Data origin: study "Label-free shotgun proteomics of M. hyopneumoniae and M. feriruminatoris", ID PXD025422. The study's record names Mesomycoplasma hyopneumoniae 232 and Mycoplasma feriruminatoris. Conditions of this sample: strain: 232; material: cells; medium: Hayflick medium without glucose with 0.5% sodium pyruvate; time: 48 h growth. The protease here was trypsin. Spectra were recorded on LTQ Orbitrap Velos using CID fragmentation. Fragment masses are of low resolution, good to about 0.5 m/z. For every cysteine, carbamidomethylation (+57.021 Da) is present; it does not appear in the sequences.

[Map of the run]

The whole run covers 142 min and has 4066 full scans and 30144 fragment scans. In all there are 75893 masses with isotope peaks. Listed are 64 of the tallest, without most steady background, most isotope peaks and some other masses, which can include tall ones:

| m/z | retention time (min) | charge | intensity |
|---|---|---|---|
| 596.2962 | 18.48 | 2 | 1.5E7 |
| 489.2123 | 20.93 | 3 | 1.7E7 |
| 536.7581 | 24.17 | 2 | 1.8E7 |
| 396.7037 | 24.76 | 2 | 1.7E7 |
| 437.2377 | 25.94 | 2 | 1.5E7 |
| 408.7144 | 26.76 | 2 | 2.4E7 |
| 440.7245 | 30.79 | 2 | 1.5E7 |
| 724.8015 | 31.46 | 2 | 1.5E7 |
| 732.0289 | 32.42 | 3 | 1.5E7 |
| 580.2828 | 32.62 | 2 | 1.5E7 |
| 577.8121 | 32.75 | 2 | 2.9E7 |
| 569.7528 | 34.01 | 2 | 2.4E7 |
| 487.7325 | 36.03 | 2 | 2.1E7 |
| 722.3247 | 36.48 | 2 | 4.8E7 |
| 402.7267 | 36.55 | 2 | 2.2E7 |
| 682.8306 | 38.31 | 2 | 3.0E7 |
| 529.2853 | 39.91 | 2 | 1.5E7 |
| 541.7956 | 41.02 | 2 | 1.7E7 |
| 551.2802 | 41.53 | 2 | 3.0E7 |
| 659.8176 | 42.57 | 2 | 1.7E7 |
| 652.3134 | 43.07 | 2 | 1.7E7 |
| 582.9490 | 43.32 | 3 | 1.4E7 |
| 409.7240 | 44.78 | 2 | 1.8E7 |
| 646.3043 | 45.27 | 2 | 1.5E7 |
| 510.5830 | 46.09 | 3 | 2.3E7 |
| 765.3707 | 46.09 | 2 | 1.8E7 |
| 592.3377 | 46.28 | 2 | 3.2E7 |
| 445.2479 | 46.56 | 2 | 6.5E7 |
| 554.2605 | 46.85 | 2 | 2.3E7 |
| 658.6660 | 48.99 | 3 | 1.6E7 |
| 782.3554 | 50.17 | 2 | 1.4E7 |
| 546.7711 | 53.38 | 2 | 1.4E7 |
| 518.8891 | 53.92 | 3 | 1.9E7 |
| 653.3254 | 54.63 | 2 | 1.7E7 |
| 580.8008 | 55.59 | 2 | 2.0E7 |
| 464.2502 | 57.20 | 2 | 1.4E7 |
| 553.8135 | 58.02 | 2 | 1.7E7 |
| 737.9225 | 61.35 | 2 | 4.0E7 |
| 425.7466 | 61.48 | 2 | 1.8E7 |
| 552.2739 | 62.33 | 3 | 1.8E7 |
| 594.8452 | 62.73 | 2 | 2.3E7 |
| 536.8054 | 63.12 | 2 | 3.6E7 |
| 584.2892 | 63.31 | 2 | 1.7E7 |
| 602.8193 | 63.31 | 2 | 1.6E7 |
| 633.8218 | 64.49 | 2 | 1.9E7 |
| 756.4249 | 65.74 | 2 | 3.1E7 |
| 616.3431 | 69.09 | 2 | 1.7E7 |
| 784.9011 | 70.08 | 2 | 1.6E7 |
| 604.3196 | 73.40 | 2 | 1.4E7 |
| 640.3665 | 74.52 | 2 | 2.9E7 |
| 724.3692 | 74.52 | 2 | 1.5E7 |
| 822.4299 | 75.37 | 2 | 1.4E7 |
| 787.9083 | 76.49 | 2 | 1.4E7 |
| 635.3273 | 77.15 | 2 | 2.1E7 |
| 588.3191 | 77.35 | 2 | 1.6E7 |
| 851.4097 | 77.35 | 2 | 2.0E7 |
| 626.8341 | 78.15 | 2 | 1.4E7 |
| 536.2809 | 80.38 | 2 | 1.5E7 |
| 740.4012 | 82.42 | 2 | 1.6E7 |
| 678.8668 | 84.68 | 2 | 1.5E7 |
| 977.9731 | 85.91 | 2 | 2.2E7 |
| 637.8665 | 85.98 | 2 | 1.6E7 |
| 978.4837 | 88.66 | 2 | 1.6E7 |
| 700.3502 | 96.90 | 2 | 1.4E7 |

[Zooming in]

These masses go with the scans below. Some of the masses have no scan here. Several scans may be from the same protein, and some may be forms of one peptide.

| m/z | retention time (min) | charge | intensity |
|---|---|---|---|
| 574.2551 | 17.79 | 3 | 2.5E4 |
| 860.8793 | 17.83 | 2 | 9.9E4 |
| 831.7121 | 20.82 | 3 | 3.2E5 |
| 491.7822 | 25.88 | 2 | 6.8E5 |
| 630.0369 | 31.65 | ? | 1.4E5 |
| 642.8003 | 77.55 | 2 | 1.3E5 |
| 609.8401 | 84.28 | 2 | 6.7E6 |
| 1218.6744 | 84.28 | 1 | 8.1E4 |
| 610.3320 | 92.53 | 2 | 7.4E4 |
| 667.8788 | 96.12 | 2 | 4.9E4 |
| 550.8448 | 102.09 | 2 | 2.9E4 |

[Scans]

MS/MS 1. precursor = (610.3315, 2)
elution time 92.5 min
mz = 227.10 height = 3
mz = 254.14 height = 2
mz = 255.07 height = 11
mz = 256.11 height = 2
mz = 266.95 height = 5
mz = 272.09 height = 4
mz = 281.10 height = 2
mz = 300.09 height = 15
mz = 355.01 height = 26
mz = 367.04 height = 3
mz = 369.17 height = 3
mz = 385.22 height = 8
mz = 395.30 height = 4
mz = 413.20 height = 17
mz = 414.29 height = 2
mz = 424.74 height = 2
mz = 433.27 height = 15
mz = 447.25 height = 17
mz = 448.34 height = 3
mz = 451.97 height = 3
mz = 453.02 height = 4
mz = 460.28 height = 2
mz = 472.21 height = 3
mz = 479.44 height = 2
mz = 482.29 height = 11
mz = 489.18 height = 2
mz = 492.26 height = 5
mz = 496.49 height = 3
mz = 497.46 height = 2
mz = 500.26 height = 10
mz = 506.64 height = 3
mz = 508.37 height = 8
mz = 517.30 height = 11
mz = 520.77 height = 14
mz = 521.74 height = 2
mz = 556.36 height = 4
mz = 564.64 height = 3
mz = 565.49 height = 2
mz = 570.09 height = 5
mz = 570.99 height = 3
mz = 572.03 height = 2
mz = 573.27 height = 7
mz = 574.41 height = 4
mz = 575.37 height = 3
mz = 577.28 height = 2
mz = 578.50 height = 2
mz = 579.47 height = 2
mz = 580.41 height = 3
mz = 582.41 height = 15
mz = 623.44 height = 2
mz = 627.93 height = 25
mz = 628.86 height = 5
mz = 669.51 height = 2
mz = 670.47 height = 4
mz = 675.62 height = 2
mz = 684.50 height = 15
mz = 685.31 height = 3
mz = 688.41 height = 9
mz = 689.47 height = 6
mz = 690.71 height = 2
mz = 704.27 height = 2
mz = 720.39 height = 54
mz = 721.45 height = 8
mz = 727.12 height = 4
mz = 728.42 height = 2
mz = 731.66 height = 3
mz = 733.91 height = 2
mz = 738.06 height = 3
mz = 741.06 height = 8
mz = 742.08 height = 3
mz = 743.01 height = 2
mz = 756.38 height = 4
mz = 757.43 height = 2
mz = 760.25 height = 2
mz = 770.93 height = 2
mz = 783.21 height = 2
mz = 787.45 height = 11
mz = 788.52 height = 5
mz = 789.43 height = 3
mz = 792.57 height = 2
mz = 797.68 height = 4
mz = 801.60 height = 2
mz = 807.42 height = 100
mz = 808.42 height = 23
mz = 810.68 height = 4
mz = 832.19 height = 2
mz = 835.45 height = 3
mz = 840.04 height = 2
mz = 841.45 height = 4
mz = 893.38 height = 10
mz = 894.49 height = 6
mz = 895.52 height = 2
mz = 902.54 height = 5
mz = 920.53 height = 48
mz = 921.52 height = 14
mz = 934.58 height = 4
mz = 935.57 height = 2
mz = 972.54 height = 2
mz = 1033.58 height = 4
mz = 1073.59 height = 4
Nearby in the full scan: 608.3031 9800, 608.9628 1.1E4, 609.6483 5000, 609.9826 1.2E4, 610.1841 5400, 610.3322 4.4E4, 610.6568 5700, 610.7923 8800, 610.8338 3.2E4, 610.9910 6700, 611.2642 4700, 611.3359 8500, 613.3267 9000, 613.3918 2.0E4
Fragment assignments:
a3	272.09
b3	300.09
a4	385.22
b4	413.20
b4 isotope	414.29
b5-H2O	482.29
b5	500.26
y9-H2O++	508.37
y9++	517.30
y6	720.39
y6 isotope	721.45
y7	807.42
y7 isotope	808.42
b8-H2O	841.45
y8-H2O	902.54
y8	920.53
y8 isotope	921.52
b9	972.54
y9	1033.58
b10	1073.59
Best hit: N(+0.98)AILSPFDLTK
How sure: confident

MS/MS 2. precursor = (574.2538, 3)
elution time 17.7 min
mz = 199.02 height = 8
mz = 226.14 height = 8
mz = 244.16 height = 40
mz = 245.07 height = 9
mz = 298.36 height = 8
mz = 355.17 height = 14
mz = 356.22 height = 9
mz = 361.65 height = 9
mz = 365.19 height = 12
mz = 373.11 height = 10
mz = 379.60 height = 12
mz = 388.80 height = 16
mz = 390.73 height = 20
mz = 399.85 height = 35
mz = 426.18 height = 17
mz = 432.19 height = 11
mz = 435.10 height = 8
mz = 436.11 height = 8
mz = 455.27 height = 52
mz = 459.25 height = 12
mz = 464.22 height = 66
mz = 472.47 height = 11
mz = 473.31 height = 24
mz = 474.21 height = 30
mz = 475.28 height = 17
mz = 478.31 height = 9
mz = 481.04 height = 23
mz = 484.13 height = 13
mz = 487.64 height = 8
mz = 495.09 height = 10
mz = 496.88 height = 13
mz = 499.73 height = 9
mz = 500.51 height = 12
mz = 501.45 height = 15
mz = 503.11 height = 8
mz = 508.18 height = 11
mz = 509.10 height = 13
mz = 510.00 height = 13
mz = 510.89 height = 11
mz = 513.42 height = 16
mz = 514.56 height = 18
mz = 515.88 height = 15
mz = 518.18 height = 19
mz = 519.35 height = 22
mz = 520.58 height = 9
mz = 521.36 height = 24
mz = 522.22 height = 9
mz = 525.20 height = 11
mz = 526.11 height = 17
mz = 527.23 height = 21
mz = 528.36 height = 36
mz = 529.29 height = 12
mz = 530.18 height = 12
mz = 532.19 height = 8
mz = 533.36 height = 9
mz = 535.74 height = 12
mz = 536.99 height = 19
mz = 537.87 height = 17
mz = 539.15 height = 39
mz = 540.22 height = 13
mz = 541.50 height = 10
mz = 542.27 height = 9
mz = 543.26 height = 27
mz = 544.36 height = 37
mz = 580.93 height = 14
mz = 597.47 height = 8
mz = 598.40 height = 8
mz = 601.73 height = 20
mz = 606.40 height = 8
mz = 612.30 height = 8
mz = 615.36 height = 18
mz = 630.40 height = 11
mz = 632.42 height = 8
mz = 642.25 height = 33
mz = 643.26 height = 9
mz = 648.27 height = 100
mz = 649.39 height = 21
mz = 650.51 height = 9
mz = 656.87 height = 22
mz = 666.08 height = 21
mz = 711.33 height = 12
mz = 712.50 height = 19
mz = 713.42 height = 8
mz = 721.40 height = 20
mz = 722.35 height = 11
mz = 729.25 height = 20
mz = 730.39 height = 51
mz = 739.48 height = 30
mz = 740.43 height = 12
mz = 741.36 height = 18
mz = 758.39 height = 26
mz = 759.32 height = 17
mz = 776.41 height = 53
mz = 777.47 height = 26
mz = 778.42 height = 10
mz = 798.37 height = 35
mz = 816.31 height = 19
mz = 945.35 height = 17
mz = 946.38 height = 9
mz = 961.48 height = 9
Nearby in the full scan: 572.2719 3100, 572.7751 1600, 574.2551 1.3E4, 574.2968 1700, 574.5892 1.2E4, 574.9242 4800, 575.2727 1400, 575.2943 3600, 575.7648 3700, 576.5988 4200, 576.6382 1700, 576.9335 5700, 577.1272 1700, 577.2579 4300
Fragment assignments:
y2-H2O	226.14
y2	244.16
y3-H2O	355.17
y3	373.11
b8-H2O++	399.85
b4	426.18
b9-H2O++	464.22
b9++	473.31
y4	474.21
y9++	496.88
b5	527.23
b10-H2O++	528.36
y10-NH3++	532.19
y5-H2O	543.26
b11++	580.93
b6	642.25
b6 isotope	643.26
y6	648.27
y6 isotope	649.39
b7-H2O	711.33
y13++	712.50
b7	729.25
b14-H2O++	730.39
b14++	739.48
y7-H2O	758.39
y7	776.41
y7 isotope	777.47
b8	816.31
b9	945.35
b9 isotope	946.38
Best hit: PAEQTDSSEQSSTEPK
How sure: confident

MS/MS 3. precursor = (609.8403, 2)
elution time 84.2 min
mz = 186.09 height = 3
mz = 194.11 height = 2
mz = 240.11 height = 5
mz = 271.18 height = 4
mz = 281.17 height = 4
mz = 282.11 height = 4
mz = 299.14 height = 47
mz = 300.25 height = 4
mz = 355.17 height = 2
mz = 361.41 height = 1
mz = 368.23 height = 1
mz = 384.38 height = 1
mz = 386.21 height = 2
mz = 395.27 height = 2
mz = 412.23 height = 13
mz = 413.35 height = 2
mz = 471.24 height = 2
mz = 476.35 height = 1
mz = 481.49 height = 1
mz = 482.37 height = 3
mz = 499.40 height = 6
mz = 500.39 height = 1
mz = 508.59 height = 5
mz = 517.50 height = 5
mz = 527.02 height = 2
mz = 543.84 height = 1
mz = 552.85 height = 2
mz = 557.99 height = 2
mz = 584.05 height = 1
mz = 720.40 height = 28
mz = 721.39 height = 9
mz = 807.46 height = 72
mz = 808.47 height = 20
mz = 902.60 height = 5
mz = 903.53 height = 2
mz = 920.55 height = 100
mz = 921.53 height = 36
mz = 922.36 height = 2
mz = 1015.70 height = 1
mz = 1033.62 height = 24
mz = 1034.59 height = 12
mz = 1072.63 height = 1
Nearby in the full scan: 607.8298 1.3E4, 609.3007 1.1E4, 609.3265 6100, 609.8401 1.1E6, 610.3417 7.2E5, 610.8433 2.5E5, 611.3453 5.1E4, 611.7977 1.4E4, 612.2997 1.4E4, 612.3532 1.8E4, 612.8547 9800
Against scan 1, this peptide measures about 0.98 Da lighter. The peaks in common include scan 1's y6, y7, y8, y9 and y9++.
Fragment assignments:
b2	186.09
a3	271.18
b3-H2O	281.17
b3-NH3	282.11
b3	299.14
b4-NH3	395.27
b4	412.23
b4 isotope	413.35
a5	471.24
b5-NH3	482.37
b5	499.40
b5 isotope	500.39
y9++	517.50
y6	720.40
y6 isotope	721.39
y7	807.46
y7 isotope	808.47
y8-H2O	902.60
y8	920.55
y8 isotope	921.53
y9	1033.62
y9 isotope	1034.59
b10	1072.63
Best hit: NAILSPFDLTK
How sure: confident

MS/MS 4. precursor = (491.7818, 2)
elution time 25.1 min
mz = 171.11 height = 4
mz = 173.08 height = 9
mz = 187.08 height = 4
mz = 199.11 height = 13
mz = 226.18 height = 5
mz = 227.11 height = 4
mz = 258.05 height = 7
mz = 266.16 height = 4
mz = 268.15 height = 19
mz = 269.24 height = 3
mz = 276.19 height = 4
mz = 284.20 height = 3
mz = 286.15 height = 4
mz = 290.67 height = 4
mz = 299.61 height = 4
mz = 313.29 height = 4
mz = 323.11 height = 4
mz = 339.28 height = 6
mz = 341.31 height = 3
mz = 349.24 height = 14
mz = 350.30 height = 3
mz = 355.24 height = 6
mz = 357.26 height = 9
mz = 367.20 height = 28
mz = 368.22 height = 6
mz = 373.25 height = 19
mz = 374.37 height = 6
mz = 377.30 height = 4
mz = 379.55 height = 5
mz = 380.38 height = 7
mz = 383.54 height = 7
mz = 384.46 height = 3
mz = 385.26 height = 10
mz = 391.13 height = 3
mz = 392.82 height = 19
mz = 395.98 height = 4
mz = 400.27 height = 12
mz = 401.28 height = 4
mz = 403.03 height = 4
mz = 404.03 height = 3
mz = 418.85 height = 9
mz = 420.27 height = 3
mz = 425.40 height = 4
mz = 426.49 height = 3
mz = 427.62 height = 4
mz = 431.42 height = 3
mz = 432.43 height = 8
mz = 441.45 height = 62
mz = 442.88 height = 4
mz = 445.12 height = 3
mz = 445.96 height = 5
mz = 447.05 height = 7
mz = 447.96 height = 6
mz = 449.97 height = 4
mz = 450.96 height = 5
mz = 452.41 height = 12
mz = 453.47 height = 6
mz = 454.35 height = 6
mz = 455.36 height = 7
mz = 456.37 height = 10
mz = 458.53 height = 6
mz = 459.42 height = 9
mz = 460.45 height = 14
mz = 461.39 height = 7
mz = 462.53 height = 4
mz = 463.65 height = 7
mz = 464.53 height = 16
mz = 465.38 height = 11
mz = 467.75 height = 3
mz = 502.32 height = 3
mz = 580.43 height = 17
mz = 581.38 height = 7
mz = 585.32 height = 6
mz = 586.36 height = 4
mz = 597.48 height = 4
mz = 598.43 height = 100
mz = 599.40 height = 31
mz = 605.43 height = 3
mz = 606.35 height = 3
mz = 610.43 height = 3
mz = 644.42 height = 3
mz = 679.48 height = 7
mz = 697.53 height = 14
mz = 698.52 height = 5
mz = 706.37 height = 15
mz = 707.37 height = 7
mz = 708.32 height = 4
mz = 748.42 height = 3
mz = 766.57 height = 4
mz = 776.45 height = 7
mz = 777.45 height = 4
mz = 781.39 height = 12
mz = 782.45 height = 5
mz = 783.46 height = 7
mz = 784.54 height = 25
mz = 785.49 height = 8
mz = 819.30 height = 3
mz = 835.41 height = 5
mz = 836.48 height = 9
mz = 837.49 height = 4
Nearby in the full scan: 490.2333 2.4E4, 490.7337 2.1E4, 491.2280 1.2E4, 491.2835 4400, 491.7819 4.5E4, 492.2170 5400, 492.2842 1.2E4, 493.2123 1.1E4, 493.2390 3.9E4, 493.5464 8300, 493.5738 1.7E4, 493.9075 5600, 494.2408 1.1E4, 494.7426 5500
Fragment assignments:
a2	171.11
b2	199.11
b3-H2O	268.15
y2	276.19
b3	286.15
y6++	349.24
y3-H2O	355.24
a4	357.26
b4-H2O	367.20
b4-H2O isotope	368.22
y3	373.25
y3 isotope	374.37
b4	385.26
y7++	392.82
b8++	418.85
y8-H2O++	432.43
y8++	441.45
y5-H2O	580.43
y5	598.43
y5 isotope	599.40
b6	610.43
y6	697.53
y6 isotope	698.52
y7	784.54
y7 isotope	785.49
b8	836.48
b8 isotope	837.49
Best hit: TPSVPKPEK
How sure: confident

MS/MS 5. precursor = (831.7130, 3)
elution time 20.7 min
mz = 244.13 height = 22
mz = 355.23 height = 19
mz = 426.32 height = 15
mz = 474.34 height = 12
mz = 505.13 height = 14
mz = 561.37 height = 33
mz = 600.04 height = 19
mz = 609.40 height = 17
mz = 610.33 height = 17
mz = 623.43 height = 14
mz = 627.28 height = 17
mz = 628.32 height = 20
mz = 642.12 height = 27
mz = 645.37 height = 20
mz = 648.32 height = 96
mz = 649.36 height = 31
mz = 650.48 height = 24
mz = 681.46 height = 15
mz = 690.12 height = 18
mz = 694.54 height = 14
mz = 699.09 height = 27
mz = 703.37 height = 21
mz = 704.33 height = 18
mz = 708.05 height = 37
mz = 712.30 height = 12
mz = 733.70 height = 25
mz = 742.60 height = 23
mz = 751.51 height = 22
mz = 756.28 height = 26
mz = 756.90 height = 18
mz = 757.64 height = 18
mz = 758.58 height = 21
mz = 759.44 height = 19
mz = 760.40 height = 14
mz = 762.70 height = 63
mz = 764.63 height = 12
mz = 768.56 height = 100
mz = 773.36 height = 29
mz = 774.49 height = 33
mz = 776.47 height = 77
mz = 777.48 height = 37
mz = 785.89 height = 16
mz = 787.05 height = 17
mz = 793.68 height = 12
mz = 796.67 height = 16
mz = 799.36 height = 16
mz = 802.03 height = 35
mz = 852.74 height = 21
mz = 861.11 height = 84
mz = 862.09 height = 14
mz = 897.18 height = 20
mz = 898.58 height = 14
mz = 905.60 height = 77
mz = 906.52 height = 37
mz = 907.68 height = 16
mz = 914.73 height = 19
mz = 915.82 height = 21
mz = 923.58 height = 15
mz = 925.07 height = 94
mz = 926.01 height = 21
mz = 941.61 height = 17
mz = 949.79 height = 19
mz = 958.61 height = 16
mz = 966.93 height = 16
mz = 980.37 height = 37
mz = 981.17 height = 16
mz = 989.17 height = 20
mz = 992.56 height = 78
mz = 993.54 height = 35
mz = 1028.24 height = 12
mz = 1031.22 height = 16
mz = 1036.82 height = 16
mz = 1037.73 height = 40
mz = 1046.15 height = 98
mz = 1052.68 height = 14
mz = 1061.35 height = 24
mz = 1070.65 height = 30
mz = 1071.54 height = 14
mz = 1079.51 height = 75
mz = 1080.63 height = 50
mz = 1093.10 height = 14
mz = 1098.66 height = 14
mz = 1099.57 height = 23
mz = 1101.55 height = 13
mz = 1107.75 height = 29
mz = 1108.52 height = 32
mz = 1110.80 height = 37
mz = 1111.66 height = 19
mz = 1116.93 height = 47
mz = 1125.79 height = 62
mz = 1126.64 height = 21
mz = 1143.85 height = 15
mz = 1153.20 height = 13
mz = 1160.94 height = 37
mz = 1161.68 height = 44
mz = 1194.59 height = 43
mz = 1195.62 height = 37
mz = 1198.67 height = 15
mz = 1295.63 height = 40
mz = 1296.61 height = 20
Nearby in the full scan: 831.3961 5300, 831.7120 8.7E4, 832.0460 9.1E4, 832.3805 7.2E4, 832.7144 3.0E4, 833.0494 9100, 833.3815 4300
Relative to scan 2, the neutral mass is about 772.38 Da heavier. The peaks in common include that scan's y2, y4, y7 and y13++. Moved by the same mass, divided by the ion's charge: scan 2's b4 to 1198.67 (b11 here), b11++ to 966.93 (b18++ here), b14++ to 1125.79 (b21++ here).
Fragment assignments:
y2	244.13
y3-H2O	355.23
y4	474.34
y5	561.37
b11++	600.04
b6-NH3	628.32
b6	645.37
y6 or y12++	648.32
b13-H2O++	699.09
b13++	708.05
y13++	712.30
b14-H2O++	742.60
b14++	751.51
b7	773.36
y21+++	774.49
y7	776.47
y7 isotope	777.48
y16++	861.11
y8	905.60
y8 isotope	906.52
b17++ or b9-H2O	923.58
y17++	925.07
b9	941.61
b18++	966.93
y18++	989.17
y9	992.56
y9 isotope	993.54
y19++	1046.15
b10	1070.65
b10 isotope	1071.54
y10	1079.51
y10 isotope	1080.63
y20++	1110.80
b21++	1125.79
y21++	1160.94
y11	1194.59
y11 isotope	1195.62
b11	1198.67
y12	1295.63
y12 isotope	1296.61
Best hit: ATTENQKPAEQTDSSEQSSTEPK
How sure: confident

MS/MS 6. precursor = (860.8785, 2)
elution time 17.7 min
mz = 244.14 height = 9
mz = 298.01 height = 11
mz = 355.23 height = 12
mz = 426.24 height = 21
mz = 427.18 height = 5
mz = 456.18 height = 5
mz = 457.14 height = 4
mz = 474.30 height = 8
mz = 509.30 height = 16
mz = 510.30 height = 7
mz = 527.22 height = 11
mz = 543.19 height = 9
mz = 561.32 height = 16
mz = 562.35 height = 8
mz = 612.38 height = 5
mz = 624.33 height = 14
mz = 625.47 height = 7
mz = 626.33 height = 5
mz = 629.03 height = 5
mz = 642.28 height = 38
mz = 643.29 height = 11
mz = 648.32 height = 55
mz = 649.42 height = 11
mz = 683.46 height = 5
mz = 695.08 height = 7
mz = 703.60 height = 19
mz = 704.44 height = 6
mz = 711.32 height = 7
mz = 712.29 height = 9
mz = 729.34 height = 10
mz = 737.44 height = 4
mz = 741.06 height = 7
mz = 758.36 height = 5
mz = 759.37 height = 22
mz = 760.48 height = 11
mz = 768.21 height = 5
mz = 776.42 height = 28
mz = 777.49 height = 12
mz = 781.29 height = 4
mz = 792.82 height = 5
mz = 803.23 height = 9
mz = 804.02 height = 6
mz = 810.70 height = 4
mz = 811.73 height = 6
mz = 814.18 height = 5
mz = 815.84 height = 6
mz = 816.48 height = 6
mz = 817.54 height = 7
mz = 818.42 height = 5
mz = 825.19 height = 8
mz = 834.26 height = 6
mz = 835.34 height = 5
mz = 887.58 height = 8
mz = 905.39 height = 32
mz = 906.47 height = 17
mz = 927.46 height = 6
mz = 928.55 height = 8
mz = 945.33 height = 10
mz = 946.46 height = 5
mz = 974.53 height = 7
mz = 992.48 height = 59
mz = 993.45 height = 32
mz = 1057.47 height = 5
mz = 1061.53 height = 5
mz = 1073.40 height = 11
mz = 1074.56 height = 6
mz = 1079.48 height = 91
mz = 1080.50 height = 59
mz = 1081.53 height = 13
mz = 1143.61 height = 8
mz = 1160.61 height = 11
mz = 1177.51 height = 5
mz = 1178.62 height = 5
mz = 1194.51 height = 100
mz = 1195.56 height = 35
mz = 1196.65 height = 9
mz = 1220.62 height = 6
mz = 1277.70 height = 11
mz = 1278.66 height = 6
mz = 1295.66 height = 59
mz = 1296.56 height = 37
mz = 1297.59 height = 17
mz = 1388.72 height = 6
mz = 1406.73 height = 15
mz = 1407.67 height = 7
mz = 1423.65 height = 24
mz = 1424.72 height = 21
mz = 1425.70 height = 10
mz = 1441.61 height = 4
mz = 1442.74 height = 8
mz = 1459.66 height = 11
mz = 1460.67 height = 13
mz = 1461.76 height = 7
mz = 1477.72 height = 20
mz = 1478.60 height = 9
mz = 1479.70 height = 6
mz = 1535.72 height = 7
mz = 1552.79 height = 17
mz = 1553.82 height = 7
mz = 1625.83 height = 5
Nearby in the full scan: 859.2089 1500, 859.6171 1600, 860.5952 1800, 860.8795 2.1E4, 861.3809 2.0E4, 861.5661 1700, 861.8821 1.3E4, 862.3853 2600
Same neutral mass as scan 2, at another charge and at about the same time. Recurring here: that scan's b6, b7, b8, b9, y2, y4, y6 and y7.
Fragment assignments:
y2	244.14
y3-H2O	355.23
b4	426.24
b4 isotope	427.18
y4-H2O	456.18
y4	474.30
b5-H2O	509.30
b5	527.22
y5	561.32
y5 isotope	562.35
b6-H2O	624.33
b6-H2O isotope	625.47
b6	642.28
b6 isotope	643.29
y6	648.32
y6 isotope	649.42
b7-H2O	711.32
b7-NH3	712.29
b7	729.34
y7-H2O	758.36
y7-NH3	759.37
y7-NH3 isotope	760.48
y7	776.42
y7 isotope	777.49
b8	816.48
y8	905.39
y8 isotope	906.47
b9-H2O	927.46
b9	945.33
b9 isotope	946.46
y9-H2O	974.53
y9	992.48
y9 isotope	993.45
y10-H2O	1061.53
b10	1073.40
b10 isotope	1074.56
y10	1079.48
y10 isotope	1080.50
b11-NH3	1143.61
b11	1160.61
y11-NH3	1177.51
y11	1194.51
y11 isotope	1195.56
y12	1295.66
y12 isotope	1296.56
y13	1423.65
y13 isotope	1424.72
b14-H2O	1459.66
b14-NH3	1460.67
b14-NH3 isotope	1461.76
b14	1477.72
b14 isotope	1478.60
y14-NH3	1535.72
y14	1552.79
y14 isotope	1553.82
Best hit: PAEQTDSSEQSSTEPK
How sure: confident

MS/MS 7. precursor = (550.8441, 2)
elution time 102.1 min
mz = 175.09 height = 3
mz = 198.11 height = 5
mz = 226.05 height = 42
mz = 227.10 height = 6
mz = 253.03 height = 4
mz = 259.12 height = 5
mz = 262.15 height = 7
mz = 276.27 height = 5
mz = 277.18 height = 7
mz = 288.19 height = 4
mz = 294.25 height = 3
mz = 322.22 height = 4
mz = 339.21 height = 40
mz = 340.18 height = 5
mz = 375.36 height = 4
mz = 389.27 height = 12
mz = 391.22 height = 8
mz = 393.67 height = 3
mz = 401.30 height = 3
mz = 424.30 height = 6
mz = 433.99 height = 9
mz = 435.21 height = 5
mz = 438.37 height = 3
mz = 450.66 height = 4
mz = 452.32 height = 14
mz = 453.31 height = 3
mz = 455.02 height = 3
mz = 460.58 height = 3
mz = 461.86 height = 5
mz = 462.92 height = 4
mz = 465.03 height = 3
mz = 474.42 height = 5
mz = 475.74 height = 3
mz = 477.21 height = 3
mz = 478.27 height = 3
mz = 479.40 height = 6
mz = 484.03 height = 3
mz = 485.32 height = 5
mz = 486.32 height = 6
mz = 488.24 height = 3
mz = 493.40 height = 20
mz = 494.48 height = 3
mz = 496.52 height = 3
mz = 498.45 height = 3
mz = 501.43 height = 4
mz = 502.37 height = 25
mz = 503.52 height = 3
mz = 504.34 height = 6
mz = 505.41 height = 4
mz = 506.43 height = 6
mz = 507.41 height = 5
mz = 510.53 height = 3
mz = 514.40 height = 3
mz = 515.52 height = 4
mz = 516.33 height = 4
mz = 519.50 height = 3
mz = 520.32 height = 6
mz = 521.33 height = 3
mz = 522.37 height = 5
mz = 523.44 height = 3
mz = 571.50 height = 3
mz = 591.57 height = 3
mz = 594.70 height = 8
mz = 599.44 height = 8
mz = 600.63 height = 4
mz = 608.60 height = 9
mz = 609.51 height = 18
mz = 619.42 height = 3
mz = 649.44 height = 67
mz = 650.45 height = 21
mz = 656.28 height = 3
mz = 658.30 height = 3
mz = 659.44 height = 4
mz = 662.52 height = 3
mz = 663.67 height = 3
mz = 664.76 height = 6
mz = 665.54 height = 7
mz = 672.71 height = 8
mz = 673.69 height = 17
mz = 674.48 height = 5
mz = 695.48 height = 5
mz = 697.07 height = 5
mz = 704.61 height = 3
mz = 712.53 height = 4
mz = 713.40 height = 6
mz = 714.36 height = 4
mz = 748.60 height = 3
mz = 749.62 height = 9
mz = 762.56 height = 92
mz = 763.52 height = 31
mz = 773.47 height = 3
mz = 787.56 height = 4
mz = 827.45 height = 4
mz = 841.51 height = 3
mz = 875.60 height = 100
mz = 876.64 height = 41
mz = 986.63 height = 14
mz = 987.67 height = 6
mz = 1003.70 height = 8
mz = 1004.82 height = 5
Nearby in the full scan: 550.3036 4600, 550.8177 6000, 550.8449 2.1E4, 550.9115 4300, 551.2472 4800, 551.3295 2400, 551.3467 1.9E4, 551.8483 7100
Fragment assignments:
y1	175.09
b2	226.05
y2	288.19
b3-NH3	322.22
b3	339.21
y3	389.27
b4	452.32
b4 isotope	453.31
y4-NH3	485.32
y8-H2O++	493.40
y4	502.37
y4 isotope	503.52
b5	599.44
b5 isotope	600.63
y5	649.44
y5 isotope	650.45
b6-NH3	695.48
b6	712.53
y6	762.56
y6 isotope	763.52
y7	875.60
y7 isotope	876.64
y8-NH3	986.63
y8-NH3 isotope	987.67
y8	1003.70
y8 isotope	1004.82
Best hit: PQILFLTLR
How sure: confident

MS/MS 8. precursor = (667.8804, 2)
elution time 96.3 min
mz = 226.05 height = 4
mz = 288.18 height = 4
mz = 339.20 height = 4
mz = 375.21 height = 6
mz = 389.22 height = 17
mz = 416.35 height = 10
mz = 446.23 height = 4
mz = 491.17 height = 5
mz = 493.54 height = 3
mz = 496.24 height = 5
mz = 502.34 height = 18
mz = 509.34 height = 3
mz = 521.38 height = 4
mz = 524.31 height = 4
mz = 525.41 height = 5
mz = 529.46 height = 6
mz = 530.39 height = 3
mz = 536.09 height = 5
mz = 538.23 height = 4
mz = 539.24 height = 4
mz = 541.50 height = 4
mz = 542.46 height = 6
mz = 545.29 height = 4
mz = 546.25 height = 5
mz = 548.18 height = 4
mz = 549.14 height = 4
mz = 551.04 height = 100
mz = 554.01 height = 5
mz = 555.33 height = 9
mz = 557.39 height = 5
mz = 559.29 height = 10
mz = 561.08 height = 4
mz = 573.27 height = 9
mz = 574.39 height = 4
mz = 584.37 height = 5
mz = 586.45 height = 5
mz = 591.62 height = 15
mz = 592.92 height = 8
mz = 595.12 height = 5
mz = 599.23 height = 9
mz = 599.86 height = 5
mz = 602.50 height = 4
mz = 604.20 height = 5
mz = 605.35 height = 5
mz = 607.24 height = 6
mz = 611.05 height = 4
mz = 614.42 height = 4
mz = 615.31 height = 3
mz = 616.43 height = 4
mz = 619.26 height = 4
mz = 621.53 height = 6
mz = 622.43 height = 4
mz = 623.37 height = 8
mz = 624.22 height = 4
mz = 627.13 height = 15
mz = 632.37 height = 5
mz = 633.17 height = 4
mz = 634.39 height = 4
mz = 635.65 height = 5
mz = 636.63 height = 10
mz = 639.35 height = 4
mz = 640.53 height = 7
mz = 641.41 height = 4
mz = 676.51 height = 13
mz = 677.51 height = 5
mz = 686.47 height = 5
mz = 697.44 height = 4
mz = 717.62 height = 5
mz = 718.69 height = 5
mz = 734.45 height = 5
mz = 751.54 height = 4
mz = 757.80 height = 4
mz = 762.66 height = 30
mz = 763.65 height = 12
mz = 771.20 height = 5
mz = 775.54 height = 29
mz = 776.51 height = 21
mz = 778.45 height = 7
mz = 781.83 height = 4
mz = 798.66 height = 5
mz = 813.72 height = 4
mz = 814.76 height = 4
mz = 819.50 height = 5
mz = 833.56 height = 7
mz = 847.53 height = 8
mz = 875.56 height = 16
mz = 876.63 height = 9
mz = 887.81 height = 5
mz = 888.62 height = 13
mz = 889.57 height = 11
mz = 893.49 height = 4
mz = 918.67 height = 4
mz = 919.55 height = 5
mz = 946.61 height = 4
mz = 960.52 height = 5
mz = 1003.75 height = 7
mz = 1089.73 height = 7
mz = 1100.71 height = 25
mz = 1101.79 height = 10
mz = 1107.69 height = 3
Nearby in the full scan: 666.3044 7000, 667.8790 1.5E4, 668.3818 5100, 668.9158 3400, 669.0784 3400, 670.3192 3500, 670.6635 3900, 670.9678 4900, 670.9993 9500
Relative to scan 7, the neutral mass is about 234.07 Da heavier. Shared peaks include that scan's y2, y3, y4, y6 and y7. Moved by the same mass: that scan's b3 to 573.27 (b5 here), b6 to 946.61 (b8 here).
Fragment assignments:
y2	288.18
y3	389.22
y4	502.34
y9++	551.04
b5-H2O	555.33
b5	573.27
b5 isotope	574.39
y5-NH3	632.37
y6	762.66
y6 isotope	763.65
y7	875.56
y7 isotope	876.63
b8	946.61
y9	1100.71
y9 isotope	1101.79
Best hit: M(+15.99)SPQILFLTLR
How sure: confident

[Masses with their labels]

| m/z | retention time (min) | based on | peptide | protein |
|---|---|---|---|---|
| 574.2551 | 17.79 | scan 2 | PAEQTDSSEQSSTEPK | p65 |
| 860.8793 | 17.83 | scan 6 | PAEQTDSSEQSSTEPK | p65 |
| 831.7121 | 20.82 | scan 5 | ATTENQKPAEQTDSSEQSSTEPK | p65 |
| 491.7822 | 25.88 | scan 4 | TPSVPKPEK | p65 |
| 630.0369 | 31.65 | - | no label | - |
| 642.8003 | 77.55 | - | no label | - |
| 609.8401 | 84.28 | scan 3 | NAILSPFDLTK | p65 |
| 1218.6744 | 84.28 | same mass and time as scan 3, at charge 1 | NAILSPFDLTK | p65 |
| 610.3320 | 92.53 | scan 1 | N(+0.98)AILSPFDLTK | p65 |
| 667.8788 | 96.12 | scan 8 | M(+15.99)SPQILFLTLR | p65 |
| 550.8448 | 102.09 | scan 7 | PQILFLTLR | p65 |

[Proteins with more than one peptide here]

- Scans 1, 2, 3, 4, 5, 6, 7 and 8: 6 peptides of Surface lipoprotein (p65, Q5ZZN0, Mesomycoplasma hyopneumoniae). These scans cover residues 518-539, 566-574 and 603-625 of its 627 residues.